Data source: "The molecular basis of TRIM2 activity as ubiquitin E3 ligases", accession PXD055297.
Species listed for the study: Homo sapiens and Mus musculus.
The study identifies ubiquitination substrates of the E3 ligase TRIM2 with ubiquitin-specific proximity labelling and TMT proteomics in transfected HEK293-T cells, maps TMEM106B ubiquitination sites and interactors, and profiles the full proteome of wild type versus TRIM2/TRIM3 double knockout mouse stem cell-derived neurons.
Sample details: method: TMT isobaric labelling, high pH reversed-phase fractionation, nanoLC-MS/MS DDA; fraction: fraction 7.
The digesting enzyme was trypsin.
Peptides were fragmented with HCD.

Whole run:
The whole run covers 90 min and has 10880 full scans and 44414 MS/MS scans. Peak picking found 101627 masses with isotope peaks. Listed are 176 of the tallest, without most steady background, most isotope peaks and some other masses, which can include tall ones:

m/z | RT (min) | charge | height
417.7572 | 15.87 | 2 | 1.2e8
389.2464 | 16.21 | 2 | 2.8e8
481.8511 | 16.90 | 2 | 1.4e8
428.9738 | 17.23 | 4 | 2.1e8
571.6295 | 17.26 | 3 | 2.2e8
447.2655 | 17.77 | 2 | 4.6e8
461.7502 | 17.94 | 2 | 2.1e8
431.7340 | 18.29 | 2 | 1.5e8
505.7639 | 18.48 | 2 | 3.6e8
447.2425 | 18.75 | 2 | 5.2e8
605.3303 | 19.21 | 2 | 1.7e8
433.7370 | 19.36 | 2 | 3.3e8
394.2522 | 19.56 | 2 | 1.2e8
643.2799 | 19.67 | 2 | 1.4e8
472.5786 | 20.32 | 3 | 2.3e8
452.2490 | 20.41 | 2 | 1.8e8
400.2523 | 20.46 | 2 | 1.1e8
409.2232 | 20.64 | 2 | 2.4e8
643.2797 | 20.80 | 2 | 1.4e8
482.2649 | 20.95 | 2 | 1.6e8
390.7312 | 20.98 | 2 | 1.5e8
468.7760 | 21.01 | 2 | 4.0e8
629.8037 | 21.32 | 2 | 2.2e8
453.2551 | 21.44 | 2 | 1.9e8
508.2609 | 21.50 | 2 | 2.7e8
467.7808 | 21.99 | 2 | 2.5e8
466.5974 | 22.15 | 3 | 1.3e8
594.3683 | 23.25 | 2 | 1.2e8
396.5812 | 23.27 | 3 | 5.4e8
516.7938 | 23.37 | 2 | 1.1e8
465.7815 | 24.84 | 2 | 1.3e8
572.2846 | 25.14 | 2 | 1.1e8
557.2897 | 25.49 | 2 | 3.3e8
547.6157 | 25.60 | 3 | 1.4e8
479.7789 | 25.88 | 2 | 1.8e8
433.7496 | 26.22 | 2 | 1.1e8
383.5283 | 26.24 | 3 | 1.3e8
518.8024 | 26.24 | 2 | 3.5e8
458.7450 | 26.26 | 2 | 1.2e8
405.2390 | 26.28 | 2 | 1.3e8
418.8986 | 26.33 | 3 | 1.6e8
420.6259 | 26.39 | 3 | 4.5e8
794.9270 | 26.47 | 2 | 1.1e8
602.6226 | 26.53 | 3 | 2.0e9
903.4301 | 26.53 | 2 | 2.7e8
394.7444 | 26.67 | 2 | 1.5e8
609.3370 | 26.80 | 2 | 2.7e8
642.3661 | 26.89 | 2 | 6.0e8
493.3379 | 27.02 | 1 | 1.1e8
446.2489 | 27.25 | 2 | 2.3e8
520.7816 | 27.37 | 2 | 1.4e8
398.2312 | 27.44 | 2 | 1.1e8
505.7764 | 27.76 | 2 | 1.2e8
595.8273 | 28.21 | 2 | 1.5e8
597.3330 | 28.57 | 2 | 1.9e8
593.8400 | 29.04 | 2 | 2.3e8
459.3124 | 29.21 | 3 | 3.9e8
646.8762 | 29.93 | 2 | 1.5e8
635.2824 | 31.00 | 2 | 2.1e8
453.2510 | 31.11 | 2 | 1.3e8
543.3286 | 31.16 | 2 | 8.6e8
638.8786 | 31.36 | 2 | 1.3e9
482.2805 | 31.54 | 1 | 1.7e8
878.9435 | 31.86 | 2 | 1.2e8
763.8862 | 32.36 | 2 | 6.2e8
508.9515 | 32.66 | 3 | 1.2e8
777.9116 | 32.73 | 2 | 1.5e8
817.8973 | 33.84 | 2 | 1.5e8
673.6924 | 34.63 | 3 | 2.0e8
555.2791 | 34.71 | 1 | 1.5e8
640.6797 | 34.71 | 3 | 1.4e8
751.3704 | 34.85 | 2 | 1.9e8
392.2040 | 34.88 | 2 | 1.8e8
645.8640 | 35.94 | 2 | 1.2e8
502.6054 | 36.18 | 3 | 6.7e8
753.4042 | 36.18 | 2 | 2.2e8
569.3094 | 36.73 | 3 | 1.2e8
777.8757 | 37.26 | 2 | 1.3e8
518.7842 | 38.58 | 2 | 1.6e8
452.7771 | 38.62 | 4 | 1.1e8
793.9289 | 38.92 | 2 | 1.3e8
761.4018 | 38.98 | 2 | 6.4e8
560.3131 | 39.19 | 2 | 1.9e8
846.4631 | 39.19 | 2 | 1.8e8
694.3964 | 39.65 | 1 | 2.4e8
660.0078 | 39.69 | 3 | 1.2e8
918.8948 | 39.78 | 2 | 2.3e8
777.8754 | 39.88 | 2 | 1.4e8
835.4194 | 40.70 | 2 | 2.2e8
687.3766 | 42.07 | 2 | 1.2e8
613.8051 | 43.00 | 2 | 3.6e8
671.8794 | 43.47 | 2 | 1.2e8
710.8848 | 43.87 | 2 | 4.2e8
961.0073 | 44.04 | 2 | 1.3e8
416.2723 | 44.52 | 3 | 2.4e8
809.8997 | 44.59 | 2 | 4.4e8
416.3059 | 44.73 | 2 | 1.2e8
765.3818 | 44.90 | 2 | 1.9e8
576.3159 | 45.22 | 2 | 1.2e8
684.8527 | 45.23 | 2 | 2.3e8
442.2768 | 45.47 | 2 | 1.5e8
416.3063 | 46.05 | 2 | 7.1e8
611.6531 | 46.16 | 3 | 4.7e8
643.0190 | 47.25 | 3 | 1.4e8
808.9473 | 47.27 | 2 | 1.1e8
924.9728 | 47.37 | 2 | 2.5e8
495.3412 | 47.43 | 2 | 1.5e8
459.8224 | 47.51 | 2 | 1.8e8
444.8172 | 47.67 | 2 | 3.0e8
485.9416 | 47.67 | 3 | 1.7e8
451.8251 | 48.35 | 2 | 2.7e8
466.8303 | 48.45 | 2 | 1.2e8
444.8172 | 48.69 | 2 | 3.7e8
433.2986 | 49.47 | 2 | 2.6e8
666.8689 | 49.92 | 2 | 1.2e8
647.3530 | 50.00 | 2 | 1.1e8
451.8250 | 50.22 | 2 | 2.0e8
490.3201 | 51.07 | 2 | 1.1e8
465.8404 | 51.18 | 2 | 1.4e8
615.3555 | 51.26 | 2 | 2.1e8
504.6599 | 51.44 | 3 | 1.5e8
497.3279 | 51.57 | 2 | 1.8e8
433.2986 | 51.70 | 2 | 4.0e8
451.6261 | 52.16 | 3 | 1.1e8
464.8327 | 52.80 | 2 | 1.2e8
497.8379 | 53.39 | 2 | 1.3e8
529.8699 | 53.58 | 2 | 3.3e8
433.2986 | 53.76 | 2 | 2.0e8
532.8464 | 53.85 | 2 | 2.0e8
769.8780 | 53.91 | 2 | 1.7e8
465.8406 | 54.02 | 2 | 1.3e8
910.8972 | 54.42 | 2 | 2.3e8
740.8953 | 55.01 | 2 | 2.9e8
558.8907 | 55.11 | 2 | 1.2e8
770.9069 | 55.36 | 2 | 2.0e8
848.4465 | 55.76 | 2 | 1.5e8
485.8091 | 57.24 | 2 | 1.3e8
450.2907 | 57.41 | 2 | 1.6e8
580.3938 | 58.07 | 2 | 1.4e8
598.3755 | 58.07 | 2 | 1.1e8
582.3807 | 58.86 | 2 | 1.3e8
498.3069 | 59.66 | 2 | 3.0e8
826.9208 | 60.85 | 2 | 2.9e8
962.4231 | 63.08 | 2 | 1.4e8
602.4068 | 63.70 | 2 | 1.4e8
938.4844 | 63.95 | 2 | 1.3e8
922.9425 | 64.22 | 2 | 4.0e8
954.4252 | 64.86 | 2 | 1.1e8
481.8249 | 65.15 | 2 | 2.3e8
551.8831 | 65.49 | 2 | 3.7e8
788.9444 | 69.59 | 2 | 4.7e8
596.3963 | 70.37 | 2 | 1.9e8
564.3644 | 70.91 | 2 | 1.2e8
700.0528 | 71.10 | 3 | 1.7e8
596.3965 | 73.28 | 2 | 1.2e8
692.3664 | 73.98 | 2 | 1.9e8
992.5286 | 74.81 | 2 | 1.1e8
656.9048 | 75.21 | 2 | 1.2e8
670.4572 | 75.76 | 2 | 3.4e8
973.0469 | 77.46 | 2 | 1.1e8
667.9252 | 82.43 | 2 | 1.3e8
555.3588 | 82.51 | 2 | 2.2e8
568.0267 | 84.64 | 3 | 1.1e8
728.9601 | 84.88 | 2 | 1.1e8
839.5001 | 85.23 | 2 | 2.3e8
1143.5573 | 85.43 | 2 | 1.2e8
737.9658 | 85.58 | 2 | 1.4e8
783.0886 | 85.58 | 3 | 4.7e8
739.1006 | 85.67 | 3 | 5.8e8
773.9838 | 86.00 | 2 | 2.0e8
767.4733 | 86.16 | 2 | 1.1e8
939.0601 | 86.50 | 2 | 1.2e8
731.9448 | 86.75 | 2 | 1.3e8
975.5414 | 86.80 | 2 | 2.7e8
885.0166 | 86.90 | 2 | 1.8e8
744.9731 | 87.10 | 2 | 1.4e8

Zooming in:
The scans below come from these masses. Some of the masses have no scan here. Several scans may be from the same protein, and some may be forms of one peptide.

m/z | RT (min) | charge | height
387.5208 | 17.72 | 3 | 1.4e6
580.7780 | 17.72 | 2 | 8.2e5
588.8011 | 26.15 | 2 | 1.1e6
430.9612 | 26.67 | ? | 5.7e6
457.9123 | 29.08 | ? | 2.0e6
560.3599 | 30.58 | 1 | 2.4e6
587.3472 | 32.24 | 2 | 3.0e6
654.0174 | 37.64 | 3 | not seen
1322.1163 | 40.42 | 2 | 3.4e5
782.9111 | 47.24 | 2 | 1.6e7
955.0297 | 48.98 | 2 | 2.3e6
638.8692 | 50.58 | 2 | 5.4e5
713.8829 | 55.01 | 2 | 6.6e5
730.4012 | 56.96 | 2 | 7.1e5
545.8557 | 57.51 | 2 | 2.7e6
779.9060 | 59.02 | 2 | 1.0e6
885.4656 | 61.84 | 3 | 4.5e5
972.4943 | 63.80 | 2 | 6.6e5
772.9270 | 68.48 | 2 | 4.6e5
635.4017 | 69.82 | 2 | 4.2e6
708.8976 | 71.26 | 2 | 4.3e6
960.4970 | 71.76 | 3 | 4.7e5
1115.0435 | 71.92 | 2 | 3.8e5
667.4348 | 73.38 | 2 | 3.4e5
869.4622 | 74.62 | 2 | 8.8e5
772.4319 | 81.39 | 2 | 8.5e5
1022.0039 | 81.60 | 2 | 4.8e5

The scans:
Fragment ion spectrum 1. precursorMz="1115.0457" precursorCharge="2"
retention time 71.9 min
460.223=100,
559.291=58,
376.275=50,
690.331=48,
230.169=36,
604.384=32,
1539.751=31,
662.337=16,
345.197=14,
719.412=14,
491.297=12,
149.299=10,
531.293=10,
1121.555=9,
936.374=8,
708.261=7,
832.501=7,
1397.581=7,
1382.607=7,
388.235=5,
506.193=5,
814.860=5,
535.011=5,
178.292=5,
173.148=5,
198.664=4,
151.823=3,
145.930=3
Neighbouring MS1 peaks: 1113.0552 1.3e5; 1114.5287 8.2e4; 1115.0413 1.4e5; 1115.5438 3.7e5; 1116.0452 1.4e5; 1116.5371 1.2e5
Proposed peptide: (tmt)-DDVMPGTYC(cam)EIDLDK(tmt) - 99%
Assignments: 230.169 [whole tag], 345.197 [b1], 376.275 [y1], 460.223 [b2], 491.297 [y2], 531.293 [a3], 559.291 [b3], 604.384 [y3], 662.337 [a4], 690.331 [b4], 708.261 [int. PGTYC(cam)E], 719.412 [y4], 832.501 [y5], 1397.581 [b10], 1539.751 [y11]

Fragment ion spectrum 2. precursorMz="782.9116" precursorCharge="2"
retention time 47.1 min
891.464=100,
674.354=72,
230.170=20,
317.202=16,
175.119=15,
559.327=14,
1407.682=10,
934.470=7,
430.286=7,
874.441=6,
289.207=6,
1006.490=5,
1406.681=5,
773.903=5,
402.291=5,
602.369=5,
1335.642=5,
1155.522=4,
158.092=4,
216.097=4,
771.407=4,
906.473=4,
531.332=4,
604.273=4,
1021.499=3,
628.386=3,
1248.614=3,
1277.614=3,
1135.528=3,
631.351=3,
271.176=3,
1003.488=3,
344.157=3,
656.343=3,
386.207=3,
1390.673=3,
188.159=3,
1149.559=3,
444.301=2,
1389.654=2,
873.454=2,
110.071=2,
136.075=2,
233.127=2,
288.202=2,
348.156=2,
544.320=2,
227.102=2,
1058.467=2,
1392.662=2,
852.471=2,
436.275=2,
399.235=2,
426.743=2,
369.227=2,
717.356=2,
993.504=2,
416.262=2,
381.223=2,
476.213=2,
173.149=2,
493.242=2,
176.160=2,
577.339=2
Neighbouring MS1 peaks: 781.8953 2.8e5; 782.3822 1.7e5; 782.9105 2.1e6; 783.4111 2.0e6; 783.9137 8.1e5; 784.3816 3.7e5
Proposed peptide: (tmt)-SLEDPYSQQIR - 99%
Assignments: 136.075 [Imm-Y], 158.092 [y1-NH3], 175.119 [y1], 216.097 [int. SQ], 230.170 [whole tag], 271.176 [y2-NH3], 288.202 [y2], 289.207 [a1], 317.202 [b1], 344.157 [int. SQQ], 348.156 [int. PYS], 399.235 [y3-NH3], 402.291 [a2], 416.262 [y3], 430.286 [b2], 476.213 [int. PYSQ], 531.332 [a3], 544.320 [y4], 559.327 [b3], 604.273 [int. PYSQQ], 631.351 [y5], 656.343 [b4-H2O], 674.354 [b4], 717.356 [int. PYSQQI], 771.407 [b5], 773.903 [prec-H2O(2+)], 873.454 [y7-H2O], 874.441 [y7-NH3], 891.464 [y7], 906.473 [a6], 934.470 [b6], 993.504 [a7], 1003.488 [b7-H2O], 1006.490 [y8], 1021.499 [b7], 1135.528 [y9], 1149.559 [b8], 1248.614 [y10], 1277.614 [b9]

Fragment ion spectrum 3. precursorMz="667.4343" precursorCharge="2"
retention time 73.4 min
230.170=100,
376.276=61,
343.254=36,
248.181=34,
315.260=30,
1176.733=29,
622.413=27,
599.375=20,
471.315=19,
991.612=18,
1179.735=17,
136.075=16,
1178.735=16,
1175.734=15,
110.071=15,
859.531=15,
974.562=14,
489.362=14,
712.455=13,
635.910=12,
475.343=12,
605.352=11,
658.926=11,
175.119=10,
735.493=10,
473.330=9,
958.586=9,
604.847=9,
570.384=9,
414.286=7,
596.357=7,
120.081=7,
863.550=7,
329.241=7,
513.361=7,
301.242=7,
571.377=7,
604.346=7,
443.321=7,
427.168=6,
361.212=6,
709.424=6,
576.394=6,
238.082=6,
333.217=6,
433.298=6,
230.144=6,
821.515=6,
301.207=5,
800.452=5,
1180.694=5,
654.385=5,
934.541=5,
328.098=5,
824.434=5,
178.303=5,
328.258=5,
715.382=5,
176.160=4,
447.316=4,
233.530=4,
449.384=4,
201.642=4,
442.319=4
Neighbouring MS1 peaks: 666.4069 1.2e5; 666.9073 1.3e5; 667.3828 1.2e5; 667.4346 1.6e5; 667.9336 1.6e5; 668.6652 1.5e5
Proposed peptide: (tmt)-IQQIFVK(tmt) - 99%
Assignments: 120.081 [Imm-F], 230.170 [whole tag], 315.260 [a1], 343.254 [b1], 376.276 [y1], 443.321 [a2], 471.315 [b2], 475.343 [y2], 571.377 [a3], 599.375 [b3], 622.413 [y3], 658.926 [prec-NH3(2+)], 712.455 [b4], 735.493 [y4], 859.531 [b5], 863.550 [y5], 958.586 [b6], 991.612 [y6]

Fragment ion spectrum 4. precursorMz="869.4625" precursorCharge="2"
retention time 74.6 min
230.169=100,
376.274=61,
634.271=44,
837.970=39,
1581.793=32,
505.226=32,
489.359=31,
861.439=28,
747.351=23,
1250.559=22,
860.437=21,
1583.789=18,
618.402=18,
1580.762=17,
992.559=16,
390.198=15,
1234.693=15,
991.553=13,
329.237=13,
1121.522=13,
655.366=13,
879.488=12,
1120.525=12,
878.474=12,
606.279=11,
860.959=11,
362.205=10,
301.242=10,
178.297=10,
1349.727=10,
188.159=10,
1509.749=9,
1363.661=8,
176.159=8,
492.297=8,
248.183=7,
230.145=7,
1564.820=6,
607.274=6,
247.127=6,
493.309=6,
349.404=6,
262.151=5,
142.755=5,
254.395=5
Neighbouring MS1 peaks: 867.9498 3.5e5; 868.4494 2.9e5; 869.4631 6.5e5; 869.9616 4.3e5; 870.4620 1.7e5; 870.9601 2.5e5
Proposed peptide: (tmt)-C(cam)DEILMEEIK(tmt) - 99%
Assignments: 230.169 [whole tag], 362.205 [a1], 376.274 [y1], 390.198 [b1], 489.359 [y2], 505.226 [b2], 606.279 [a3], 618.402 [y3], 634.271 [b3], 747.351 [b4], 860.437 [b5], 860.959 [prec-NH3(2+)], 878.474 [y5], 991.553 [y6], 992.559 [y6 isotope], 1120.525 [b7], 1121.522 [b7 isotope]

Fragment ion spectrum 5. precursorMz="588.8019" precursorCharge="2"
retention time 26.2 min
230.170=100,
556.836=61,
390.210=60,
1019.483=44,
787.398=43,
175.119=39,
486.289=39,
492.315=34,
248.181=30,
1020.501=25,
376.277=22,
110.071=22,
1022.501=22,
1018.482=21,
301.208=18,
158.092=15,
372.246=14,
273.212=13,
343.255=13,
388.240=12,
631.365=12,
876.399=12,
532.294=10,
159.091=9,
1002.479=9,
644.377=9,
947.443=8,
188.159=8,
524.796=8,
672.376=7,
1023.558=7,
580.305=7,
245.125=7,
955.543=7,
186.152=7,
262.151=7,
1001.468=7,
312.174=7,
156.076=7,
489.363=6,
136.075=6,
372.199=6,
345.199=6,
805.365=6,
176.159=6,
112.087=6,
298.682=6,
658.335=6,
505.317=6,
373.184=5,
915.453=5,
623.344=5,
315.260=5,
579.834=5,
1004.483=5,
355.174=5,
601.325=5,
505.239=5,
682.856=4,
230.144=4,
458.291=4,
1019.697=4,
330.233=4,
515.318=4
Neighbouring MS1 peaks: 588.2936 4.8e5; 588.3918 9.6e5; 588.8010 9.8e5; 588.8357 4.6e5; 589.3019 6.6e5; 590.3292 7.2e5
Proposed peptide: (tmt)-AANWDQSR - 99%
Assignments: 112.087 [Imm-R-NH3], 158.092 [y1-NH3], 159.091 [Imm-W], 175.119 [y1], 230.170 [whole tag], 245.125 [y2-NH3], 262.151 [y2], 273.212 [a1], 301.208 [b1], 372.199 [y3-H2O], 372.246 [b2], 373.184 [y3-NH3], 390.210 [y3], 458.291 [a3], 486.289 [b3], 505.239 [y4], 644.377 [a4], 672.376 [b4], 787.398 [b5], 805.365 [y6], 876.399 [y7], 915.453 [b6], 1002.479 [b7]

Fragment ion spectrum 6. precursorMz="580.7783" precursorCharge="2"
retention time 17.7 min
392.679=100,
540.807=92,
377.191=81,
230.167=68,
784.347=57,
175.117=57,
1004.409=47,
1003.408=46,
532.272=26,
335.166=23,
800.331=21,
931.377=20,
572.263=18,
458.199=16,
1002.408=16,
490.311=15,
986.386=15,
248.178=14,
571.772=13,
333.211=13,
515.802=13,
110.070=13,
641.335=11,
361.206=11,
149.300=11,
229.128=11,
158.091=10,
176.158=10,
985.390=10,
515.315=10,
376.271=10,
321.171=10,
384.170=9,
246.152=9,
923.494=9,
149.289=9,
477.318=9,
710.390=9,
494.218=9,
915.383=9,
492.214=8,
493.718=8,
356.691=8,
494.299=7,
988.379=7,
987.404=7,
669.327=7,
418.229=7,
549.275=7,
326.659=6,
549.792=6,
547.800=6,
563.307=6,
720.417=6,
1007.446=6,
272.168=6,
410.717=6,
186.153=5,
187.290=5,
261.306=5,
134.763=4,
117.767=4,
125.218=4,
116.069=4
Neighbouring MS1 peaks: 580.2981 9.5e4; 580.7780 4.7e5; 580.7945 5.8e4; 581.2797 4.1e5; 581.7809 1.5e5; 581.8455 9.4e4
Proposed peptide: (tmt)-MGNHDMAR - 99%
Assignments: 110.070 [Imm-H], 158.091 [y1-NH3], 175.117 [y1], 229.128 [y2-NH3], 230.167 [whole tag], 246.152 [y2], 326.659 [b4-NH3(2+)], 333.211 [a1], 335.166 [b4(2+)], 361.206 [b1], 377.191 [y3], 384.170 [b5-NH3(2+)], 392.679 [b5(2+)], 418.229 [b2], 458.199 [b6(2+)], 492.214 [y4], 493.718 [b7(2+)], 494.218 [b7(2+) isotope], 532.272 [b3], 571.772 [prec-H2O(2+)], 572.263 [prec-NH3(2+)], 641.335 [a4], 669.327 [b4], 784.347 [b5], 800.331 [y7], 915.383 [b6]

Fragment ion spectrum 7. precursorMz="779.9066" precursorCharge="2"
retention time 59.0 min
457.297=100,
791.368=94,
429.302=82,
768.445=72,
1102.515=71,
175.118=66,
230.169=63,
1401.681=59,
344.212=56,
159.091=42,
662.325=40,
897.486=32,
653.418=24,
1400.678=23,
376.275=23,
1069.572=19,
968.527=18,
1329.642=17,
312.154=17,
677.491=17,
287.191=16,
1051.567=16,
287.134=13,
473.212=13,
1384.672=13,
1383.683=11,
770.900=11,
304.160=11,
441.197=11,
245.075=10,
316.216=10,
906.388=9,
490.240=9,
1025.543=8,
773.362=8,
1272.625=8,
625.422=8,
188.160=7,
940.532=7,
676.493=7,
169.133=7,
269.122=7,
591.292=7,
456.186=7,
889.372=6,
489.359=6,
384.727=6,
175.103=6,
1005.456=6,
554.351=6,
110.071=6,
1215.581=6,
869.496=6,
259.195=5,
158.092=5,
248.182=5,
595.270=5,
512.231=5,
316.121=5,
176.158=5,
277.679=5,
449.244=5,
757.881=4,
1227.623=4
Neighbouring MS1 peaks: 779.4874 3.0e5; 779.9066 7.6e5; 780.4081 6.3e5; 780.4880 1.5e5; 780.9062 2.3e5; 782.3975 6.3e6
Proposed peptide: (tmt)-GGLPVDEATWER - 99%
Assignments: 158.092 [y1-NH3], 159.091 [Imm-W], 175.118 [y1], 230.169 [whole tag], 245.075 [int. DE], 259.195 [a1], 287.134 [y2-NH3], 287.191 [b1], 304.160 [y2], 312.154 [int. PVD], 316.216 [a2], 344.212 [b2], 429.302 [a3], 441.197 [int. PVDE], 457.297 [b3], 473.212 [y3-NH3], 490.240 [y3], 512.231 [int. PVDEA], 554.351 [b4], 591.292 [y4], 625.422 [a5], 653.418 [b5], 662.325 [y5], 768.445 [b6], 770.900 [prec-H2O(2+)], 773.362 [y6-H2O], 791.368 [y6], 869.496 [a7], 889.372 [y7-NH3], 897.486 [b7], 906.388 [y7], 940.532 [a8], 968.527 [b8], 1005.456 [y8], 1051.567 [b9-H2O], 1069.572 [b9], 1102.515 [y9], 1272.625 [y11]

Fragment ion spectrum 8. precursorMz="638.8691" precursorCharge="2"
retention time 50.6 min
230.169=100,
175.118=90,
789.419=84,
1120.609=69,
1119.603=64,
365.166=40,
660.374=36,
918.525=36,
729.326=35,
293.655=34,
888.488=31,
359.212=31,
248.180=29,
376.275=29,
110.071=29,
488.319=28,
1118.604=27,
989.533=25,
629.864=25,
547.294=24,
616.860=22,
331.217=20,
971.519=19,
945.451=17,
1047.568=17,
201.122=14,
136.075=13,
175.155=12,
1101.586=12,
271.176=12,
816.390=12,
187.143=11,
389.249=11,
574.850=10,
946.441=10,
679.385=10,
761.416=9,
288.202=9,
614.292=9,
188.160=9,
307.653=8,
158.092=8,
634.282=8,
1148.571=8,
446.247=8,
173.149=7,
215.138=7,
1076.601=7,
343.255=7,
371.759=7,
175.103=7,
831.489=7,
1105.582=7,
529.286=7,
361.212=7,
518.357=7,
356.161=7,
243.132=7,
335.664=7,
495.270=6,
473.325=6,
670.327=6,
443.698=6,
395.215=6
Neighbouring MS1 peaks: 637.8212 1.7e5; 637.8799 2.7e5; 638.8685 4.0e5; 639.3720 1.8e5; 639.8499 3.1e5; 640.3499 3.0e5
Proposed peptide: (tmt)-ESTLEVTIR - 99%
Assignments: 158.092 [y1-NH3], 175.118 [y1], 230.169 [whole tag], 271.176 [y2-NH3], 288.202 [y2], 331.217 [a1], 359.212 [b1], 389.249 [y3], 446.247 [b2], 488.319 [y4], 529.286 [b3-H2O], 547.294 [b3], 629.864 [prec-H2O(2+)], 660.374 [b4], 789.419 [b5], 831.489 [y7], 888.488 [b6], 918.525 [y8], 971.519 [b7-H2O], 989.533 [b7]

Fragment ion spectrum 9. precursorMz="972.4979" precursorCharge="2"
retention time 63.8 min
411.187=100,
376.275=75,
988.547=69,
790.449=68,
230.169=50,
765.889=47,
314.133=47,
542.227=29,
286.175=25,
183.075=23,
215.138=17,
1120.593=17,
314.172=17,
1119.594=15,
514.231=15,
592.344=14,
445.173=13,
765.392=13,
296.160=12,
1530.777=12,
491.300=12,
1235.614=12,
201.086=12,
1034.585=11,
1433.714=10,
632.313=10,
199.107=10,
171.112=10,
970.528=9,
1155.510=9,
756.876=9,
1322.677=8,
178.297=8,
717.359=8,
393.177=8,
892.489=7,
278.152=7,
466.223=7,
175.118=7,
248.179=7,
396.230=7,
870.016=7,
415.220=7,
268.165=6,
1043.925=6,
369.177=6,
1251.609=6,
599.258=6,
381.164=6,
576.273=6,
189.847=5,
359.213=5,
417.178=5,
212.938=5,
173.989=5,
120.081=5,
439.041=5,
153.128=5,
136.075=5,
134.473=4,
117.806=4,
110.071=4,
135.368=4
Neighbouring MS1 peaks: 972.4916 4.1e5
Proposed peptide: (ac)-SALTPPTDMPTPTTDK(tmt) - 99%
Assignments: 183.075 [b2-H2O], 201.086 [b2], 230.169 [whole tag], 286.175 [a3], 296.160 [b3-H2O], 314.133 [int. PTD], 314.172 [b3], 376.275 [y1], 411.187 [int. PPTD], 415.220 [b4], 445.173 [int. PTDM], 491.300 [y2], 542.227 [int. PPTDM], 592.344 [y3], 756.876 [y12-NH3(2+)], 765.392 [y12(2+)], 790.449 [y5], 970.528 [y7-H2O], 988.547 [y7], 1119.594 [y8], 1120.593 [y8 isotope], 1251.609 [b12]

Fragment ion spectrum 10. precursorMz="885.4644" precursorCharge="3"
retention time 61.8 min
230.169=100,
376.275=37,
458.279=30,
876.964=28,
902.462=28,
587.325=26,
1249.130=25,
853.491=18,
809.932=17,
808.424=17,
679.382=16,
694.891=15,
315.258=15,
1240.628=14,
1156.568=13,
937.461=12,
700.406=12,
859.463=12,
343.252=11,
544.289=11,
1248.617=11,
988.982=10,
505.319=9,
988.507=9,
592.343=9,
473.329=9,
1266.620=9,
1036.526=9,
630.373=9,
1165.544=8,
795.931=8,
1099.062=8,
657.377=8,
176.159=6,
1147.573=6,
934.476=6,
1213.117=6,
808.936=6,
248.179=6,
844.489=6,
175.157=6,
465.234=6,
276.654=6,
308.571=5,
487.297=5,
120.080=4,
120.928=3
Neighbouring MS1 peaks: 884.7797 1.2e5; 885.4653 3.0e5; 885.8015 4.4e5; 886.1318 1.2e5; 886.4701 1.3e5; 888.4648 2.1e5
Proposed peptide: (tmt)-IDEISDK(tmt)ETEVEESSEK(tmt) - 99%
Assignments: 230.169 [whole tag], 315.258 [a1], 343.252 [b1], 376.275 [y1], 458.279 [b2], 505.319 [y2], 587.325 [b3], 592.343 [y3], 630.373 [b7(2+)], 679.382 [y4], 694.891 [b8(2+)], 700.406 [b4], 808.424 [y5], 809.932 [b10(2+)], 859.463 [b11(2+)], 876.964 [y11(2+)], 902.462 [b6], 934.476 [y12(2+)], 937.461 [y6], 988.507 [b13(2+)], 1036.526 [y7], 1099.062 [y15(2+)], 1147.573 [y8-H2O], 1156.568 [y16(2+)], 1248.617 [y9-H2O], 1266.620 [y9]

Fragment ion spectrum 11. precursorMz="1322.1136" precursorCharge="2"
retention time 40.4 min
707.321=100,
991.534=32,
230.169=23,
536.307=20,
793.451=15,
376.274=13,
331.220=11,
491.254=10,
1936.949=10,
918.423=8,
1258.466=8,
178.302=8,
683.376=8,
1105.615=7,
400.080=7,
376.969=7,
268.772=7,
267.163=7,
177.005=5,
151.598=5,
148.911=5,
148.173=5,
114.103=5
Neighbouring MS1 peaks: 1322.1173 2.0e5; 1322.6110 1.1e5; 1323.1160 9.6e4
Proposed peptide: (tmt)-TC(cam)TDPNSTESSENPTGSLC(cam)K(tmt) - 90%
Assignments: 331.220 [b1], 376.274 [y1], 491.254 [b2], 536.307 [y2], 707.321 [b4], 793.451 [y5], 918.423 [b6], 991.534 [y7], 1936.949 [y16]

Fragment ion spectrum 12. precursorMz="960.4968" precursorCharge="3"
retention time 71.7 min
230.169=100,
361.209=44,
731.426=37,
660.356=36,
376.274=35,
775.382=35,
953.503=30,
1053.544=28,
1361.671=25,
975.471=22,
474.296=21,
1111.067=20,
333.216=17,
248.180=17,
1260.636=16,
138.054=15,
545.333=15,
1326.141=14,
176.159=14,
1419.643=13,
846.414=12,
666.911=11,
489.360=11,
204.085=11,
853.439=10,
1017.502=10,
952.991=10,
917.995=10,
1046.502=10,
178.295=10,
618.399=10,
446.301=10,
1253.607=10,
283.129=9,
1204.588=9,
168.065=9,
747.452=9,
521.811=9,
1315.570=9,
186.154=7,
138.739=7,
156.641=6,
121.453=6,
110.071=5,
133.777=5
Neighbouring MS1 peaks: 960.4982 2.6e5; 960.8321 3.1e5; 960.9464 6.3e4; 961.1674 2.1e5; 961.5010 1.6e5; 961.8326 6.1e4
Proposed peptide: (tmt)-MLADDAEAGAEDEK(tmt)EVEELK(tmt) - 99%
Assignments: 230.169 [whole tag], 333.216 [a1], 361.209 [b1], 376.274 [y1], 446.301 [a2], 474.296 [b2], 489.360 [y2], 545.333 [b3], 618.399 [y3], 660.356 [b4], 666.911 [y7(2+)], 731.426 [y8(2+)], 747.452 [y4], 775.382 [b5], 846.414 [b6], 975.471 [b7], 1017.502 [b15(2+)], 1046.502 [b8]

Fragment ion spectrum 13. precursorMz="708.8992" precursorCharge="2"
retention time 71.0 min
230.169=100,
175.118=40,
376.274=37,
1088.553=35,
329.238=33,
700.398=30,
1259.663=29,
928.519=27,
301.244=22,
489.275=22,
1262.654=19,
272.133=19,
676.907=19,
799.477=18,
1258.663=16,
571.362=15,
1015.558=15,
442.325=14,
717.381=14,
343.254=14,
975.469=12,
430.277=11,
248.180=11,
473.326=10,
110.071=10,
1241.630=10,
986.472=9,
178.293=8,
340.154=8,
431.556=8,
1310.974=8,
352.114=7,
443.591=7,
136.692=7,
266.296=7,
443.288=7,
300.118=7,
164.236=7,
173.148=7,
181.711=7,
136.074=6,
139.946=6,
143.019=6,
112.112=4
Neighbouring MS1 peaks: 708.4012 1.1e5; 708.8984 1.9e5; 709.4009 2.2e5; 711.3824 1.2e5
Proposed peptide: (tmt)-VLEEVESLNR - 99%
Assignments: 175.118 [y1], 230.169 [whole tag], 272.133 [y2-NH3], 301.244 [a1], 329.238 [b1], 442.325 [b2], 489.275 [y4], 571.362 [b3], 700.398 [b4], 717.381 [y6], 799.477 [b5], 928.519 [b6], 975.469 [y8], 1015.558 [b7], 1088.553 [y9]

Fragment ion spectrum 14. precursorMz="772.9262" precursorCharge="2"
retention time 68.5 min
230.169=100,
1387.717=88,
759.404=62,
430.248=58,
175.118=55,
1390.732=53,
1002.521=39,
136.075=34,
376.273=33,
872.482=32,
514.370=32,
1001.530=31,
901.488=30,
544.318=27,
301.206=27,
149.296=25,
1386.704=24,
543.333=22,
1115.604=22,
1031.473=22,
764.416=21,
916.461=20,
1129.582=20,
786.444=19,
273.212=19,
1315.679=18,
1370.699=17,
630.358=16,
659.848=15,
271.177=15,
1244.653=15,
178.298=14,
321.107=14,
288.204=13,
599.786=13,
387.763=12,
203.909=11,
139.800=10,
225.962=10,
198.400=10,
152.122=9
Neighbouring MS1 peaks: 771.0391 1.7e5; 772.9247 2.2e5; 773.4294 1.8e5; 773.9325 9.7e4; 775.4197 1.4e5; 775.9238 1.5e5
Proposed peptide: (tmt)-AELSELEQQIR - 99%
Assignments: 175.118 [y1], 230.169 [whole tag], 271.177 [y2-NH3], 273.212 [a1], 288.204 [y2], 301.206 [b1], 430.248 [b2], 543.333 [b3], 544.318 [y4], 630.358 [b4], 759.404 [b5], 764.416 [prec-NH3(2+)], 786.444 [y6], 872.482 [b6], 1001.530 [b7], 1002.521 [y8], 1115.604 [y9], 1129.582 [b8], 1244.653 [y10]

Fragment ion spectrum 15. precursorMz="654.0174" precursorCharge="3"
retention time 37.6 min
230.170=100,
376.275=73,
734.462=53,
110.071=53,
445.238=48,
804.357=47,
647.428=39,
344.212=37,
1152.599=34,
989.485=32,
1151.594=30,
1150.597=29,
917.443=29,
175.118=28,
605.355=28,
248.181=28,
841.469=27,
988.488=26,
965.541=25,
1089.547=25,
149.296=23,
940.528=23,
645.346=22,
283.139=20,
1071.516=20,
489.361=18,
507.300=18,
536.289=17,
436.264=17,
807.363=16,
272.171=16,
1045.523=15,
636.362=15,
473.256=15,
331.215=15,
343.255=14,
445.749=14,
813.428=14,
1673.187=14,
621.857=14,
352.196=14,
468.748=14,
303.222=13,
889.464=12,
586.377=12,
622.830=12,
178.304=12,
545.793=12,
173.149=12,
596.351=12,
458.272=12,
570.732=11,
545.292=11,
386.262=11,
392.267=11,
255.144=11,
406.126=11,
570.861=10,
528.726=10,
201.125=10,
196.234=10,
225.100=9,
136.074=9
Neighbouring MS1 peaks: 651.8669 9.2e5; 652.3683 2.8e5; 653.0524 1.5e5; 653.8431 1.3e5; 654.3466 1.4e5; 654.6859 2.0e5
Proposed peptide: (tmt)-QDSEDLATHSSALK(tmt) - 99%
Assignments: 110.071 [Imm-H], 230.170 [whole tag], 376.275 [y1], 436.264 [y6(2+)], 473.256 [b2], 489.361 [y2], 636.362 [y10(2+)], 647.428 [y4], 734.462 [y5], 804.357 [b5], 917.443 [b6], 988.488 [b7], 989.485 [b7 isotope], 1071.516 [b8-H2O]

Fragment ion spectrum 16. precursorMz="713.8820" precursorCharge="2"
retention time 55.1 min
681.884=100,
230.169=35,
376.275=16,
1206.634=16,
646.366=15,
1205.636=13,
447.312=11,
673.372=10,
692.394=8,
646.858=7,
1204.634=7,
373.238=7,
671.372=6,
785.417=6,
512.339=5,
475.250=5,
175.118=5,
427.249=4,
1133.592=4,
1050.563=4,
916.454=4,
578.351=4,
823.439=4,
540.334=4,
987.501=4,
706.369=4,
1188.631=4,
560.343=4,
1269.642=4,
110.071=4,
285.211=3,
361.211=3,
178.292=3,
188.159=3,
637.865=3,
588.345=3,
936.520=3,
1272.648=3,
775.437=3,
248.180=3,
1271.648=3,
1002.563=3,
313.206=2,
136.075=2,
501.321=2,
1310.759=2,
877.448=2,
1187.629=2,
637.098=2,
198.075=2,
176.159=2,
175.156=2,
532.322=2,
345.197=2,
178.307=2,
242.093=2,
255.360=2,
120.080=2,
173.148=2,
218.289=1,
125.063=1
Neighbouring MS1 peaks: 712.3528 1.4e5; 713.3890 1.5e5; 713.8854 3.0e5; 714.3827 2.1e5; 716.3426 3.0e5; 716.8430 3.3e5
Proposed peptide: (tmt)-M(ox)NLMNMAK(tmt) - 70% or (tmt)-MNLM(ox)NMAK(tmt) - 20%
Assignments, assuming the first: 230.169 [whole tag], 376.275 [y1], 427.249 [b2-CH4SO], 447.312 [y2], 540.334 [b3-CH4SO], 560.343 [y3-H2O], 578.351 [y3], 671.372 [b4-CH4SO], 681.884 [prec-CH4SO(2+)], 692.394 [y4], 785.417 [b5-CH4SO], 823.439 [y5], 916.454 [b6-CH4SO], 936.520 [y6], 1050.563 [y7]

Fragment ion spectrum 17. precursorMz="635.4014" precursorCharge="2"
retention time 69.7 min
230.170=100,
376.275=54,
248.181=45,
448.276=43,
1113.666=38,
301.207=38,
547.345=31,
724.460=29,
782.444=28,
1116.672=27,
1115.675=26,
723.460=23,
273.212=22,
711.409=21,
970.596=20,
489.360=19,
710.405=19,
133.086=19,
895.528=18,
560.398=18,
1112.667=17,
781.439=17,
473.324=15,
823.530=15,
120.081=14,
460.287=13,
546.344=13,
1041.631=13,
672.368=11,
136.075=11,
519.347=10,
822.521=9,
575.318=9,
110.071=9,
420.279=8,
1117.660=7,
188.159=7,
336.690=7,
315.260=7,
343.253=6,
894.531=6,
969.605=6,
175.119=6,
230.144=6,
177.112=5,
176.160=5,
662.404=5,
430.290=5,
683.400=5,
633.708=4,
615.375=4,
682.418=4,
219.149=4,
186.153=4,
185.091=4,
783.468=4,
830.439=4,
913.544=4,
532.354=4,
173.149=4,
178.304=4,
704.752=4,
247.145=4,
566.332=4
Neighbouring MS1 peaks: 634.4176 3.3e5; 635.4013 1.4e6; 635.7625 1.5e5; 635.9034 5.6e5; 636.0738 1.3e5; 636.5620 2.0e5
Proposed peptide: (tmt)-AFVYAIK(tmt) - 99%
Assignments: 120.081 [Imm-F], 136.075 [Imm-Y], 230.170 [whole tag], 273.212 [a1], 301.207 [b1], 376.275 [y1], 420.279 [a2], 448.276 [b2], 489.360 [y2], 519.347 [a3], 547.345 [b3], 560.398 [y3], 710.405 [b4], 723.460 [y4], 781.439 [b5], 822.521 [y5], 894.531 [b6], 969.605 [y6]

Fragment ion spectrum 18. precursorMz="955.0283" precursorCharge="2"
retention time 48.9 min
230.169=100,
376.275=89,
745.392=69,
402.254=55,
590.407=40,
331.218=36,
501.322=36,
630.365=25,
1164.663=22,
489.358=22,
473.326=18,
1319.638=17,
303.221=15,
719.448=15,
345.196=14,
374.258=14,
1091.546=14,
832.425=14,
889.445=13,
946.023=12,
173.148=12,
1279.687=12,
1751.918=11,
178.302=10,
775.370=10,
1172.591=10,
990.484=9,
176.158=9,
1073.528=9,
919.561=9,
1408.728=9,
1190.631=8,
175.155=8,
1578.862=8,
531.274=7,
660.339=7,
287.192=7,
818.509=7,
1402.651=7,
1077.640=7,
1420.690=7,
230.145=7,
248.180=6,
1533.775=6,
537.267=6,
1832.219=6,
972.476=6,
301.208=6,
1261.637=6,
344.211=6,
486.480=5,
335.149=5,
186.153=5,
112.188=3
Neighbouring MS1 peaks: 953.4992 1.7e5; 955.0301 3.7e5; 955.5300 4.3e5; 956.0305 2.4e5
Proposed peptide: (tmt)-TAVEDSGTTVETIK(tmt) - 99%
Assignments: 230.169 [whole tag], 303.221 [a1], 331.218 [b1], 374.258 [a2], 376.275 [y1], 402.254 [b2], 473.326 [a3], 489.358 [y2], 501.322 [b3], 590.407 [y3], 630.365 [b4], 719.448 [y4], 745.392 [b5], 818.509 [y5], 832.425 [b6], 889.445 [b7], 919.561 [y6], 946.023 [prec-H2O(2+)], 972.476 [b8-H2O], 990.484 [b8], 1073.528 [b9-H2O], 1077.640 [y8], 1091.546 [b9], 1164.663 [y9], 1172.591 [b10-H2O], 1279.687 [y10], 1319.638 [b11], 1408.728 [y11], 1420.690 [b12], 1533.775 [b13], 1578.862 [y13]

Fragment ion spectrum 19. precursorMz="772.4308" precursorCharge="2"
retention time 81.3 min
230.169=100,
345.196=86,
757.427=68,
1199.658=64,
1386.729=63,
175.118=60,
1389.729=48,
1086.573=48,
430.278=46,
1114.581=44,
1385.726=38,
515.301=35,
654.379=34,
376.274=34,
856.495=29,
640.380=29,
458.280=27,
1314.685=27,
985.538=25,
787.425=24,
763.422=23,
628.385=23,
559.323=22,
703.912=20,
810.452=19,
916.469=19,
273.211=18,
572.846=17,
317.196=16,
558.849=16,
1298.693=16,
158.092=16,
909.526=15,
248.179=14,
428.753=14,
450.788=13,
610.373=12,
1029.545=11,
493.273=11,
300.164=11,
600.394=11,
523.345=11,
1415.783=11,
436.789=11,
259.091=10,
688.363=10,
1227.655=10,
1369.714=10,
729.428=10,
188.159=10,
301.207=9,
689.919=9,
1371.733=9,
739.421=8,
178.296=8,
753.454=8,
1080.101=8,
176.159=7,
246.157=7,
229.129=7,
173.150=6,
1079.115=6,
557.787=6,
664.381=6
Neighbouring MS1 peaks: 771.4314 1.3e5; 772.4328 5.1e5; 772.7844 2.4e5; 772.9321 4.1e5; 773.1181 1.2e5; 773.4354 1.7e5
Proposed peptide: (tmt)-DLGLEVEELAAR - 99%
Assignments: 158.092 [y1-NH3], 175.118 [y1], 229.129 [y2-NH3], 230.169 [whole tag], 246.157 [y2], 259.091 [int. EE], 300.164 [y3-NH3], 317.196 [y3], 345.196 [b1], 430.278 [y4], 458.280 [b2], 515.301 [b3], 559.323 [y5], 600.394 [a4], 610.373 [b4-H2O], 628.385 [b4], 688.363 [y6], 729.428 [a5], 739.421 [b5-H2O], 757.427 [b5], 763.422 [prec-H2O(2+)], 787.425 [y7], 856.495 [b6], 916.469 [y8], 985.538 [b7], 1029.545 [y9], 1086.573 [y10], 1114.581 [b8], 1199.658 [y11], 1227.655 [b9], 1298.693 [b10]

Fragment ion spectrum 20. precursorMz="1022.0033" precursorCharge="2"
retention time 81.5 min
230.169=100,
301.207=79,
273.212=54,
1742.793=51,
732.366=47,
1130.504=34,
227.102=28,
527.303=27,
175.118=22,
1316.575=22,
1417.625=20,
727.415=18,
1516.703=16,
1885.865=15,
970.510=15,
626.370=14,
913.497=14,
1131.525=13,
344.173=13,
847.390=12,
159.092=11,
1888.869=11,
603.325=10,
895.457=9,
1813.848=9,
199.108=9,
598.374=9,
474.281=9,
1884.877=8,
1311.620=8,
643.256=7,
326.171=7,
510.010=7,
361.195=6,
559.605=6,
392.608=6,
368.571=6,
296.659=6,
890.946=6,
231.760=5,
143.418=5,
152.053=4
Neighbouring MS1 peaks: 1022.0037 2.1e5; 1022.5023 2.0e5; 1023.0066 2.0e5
Proposed peptide: (tmt)-APEVTWGPEDEELWR - 99%
Assignments: 159.092 [Imm-W], 175.118 [y1], 199.108 [int. PE-CO], 227.102 [int. PE], 230.169 [whole tag], 273.212 [a1], 301.207 [b1], 326.171 [int. PEV], 344.173 [y2-NH3], 361.195 [y2], 474.281 [y3], 527.303 [b3], 598.374 [a4], 603.325 [y4], 626.370 [b4], 727.415 [b5], 732.366 [y5], 847.390 [y6], 913.497 [b6], 970.510 [b7], 1130.504 [y9], 1311.620 [b10], 1316.575 [y10], 1417.625 [y11], 1516.703 [y12], 1742.793 [y14]

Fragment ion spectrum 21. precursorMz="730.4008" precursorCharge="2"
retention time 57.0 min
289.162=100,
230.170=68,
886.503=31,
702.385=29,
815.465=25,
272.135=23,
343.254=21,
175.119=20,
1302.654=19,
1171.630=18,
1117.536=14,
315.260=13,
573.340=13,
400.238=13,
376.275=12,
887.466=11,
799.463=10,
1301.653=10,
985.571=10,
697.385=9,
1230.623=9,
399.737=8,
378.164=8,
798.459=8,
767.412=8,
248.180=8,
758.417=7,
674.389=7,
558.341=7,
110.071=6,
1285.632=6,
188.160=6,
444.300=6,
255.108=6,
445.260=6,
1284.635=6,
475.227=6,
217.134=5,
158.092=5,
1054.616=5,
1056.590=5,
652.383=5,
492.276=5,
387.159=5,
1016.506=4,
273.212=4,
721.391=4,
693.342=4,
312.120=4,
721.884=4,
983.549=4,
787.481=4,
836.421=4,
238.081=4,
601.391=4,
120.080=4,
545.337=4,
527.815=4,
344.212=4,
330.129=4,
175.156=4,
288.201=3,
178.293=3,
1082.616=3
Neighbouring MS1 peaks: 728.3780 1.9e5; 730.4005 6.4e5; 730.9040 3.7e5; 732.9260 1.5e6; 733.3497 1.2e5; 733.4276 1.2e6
Proposed peptide: (tmt)-LTEELAVAN(deam)NR - 99%
Assignments: 158.092 [y1-NH3], 175.119 [y1], 230.170 [whole tag], 272.135 [y2-NH3], 289.162 [y2], 315.260 [a1], 343.254 [b1], 387.159 [y3-NH3], 444.300 [b2], 475.227 [y4], 573.340 [b3], 674.389 [a4], 702.385 [b4], 721.391 [prec-H2O(2+)], 721.884 [prec-NH3(2+)], 758.417 [y7], 815.465 [b5], 886.503 [b6], 887.466 [y8], 985.571 [b7], 1016.506 [y9], 1117.536 [y10], 1171.630 [b9]

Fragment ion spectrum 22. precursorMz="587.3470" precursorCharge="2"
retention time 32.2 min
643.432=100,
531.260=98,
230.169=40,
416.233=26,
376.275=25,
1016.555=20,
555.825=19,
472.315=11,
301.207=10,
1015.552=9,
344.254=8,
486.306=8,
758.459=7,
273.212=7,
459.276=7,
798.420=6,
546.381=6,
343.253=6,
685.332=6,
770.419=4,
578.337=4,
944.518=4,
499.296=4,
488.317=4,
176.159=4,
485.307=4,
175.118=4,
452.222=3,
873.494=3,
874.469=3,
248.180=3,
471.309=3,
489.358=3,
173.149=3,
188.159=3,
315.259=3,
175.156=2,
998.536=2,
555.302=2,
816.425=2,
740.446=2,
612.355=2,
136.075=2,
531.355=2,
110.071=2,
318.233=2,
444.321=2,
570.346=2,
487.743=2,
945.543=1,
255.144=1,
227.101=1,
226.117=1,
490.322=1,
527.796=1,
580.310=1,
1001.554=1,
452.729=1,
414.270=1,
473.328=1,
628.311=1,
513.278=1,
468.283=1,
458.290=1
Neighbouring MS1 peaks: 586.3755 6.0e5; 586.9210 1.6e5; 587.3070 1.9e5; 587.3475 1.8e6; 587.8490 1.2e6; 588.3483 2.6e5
Proposed peptide: (tmt)-ADDPGIK(tmt) - 99%
Assignments: 230.169 [whole tag], 273.212 [a1], 301.207 [b1], 376.275 [y1], 416.233 [b2], 489.358 [y2], 531.260 [b3], 546.381 [y3], 578.337 [prec-H2O(2+)], 628.311 [b4], 643.432 [y4], 685.332 [b5], 740.446 [y5-H2O], 758.459 [y5], 770.419 [a6], 798.420 [b6], 873.494 [y6]

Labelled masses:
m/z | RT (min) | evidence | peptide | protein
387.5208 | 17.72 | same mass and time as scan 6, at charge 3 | (tmt)-MGNHDMAR | Ints7
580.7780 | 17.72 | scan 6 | (tmt)-MGNHDMAR | Ints7
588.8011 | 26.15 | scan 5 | (tmt)-AANWDQSR | Clvs1 (or a close relative)
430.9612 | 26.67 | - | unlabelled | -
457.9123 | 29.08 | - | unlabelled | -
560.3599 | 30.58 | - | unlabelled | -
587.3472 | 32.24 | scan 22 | (tmt)-ADDPGIK(tmt) | Clvs1
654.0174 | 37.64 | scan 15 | (tmt)-QDSEDLATHSSALK(tmt) | Rnf20
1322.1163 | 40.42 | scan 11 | (tmt)-TC(cam)TDPNSTESSENPTGSLC(cam)K(tmt) | Fnbp4
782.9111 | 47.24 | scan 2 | (tmt)-SLEDPYSQQIR | Ints7
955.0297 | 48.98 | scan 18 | (tmt)-TAVEDSGTTVETIK(tmt) | Rnf20
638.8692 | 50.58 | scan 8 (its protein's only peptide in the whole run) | (tmt)-ESTLEVTIR | Tctn2 (rests on one peptide)
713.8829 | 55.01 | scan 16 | (tmt)-M(ox)NLMNMAK(tmt) (site uncertain) | Rufy3
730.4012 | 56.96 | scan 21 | (tmt)-LTEELAVAN(deam)NR | Rufy3
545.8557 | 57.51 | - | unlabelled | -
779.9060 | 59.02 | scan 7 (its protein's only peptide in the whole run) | (tmt)-GGLPVDEATWER | Vash1 (rests on one peptide)
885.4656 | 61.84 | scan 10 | (tmt)-IDEISDK(tmt)ETEVEESSEK(tmt) | Fnbp4
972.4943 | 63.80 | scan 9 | (ac)-SALTPPTDMPTPTTDK(tmt) | Rufy3
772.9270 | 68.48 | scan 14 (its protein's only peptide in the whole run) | (tmt)-AELSELEQQIR | Traf3ip1 (rests on one peptide)
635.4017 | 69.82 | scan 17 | (tmt)-AFVYAIK(tmt) | Tm9sf3
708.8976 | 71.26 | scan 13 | (tmt)-VLEEVESLNR | Ints7
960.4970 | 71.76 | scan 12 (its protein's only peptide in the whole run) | (tmt)-MLADDAEAGAEDEK(tmt)EVEELK(tmt) | Zc3h4 (rests on one peptide)
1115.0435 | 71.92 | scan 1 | (tmt)-DDVMPGTYC(cam)EIDLDK(tmt) | Tm9sf3
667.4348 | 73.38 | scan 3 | (tmt)-IQQIFVK(tmt) | Scap
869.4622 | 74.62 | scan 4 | (tmt)-C(cam)DEILMEEIK(tmt) | Rnf20
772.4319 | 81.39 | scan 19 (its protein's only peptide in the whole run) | (tmt)-DLGLEVEELAAR | Pcdhb2 (rests on one peptide)
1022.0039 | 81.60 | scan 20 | (tmt)-APEVTWGPEDEELWR | Scap

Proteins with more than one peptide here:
- Scans 1 and 17: 2 peptides of Transmembrane 9 superfamily member 3 (Tm9sf3, Q9ET30). These scans cover residues 98-112 and 117-123 of its 587 residues.
- Scans 2, 6 and 13: 3 peptides of Integrator complex subunit 7 (Ints7, Q7TQK1). These scans cover residues 536-543, 755-764 and 930-940 of its 966 residues.
- Scans 3 and 20: 2 peptides of Sterol regulatory element-binding protein cleavage-activating protein (Scap, Q6GQT6). These scans cover residues 93-99 and 612-626 of its 1276 residues.
- Scans 4, 15 and 18: 3 peptides of E3 ubiquitin-protein ligase BRE1A (Rnf20, Q5DTM8). These scans cover residues 23-36, 538-551 and 903-912 of its 973 residues.
- Scans 5 and 22: 2 peptides of Clavesin-1 (Clvs1, Q9D4C9). These scans cover residues 113-119 and 145-152 of its 354 residues. 1 of the peptides could also come from a close relative.
- Scans 9, 16 and 21: 3 peptides of Protein RUFY3 (Rufy3, Q9D394). These scans cover residues 2-17, 70-77 and 295-305 of its 469 residues.
- Scans 10 and 11: 2 peptides of Formin-binding protein 4 (Fnbp4, Q6ZQ03). These scans cover residues 503-519 and 662-681 of its 1031 residues.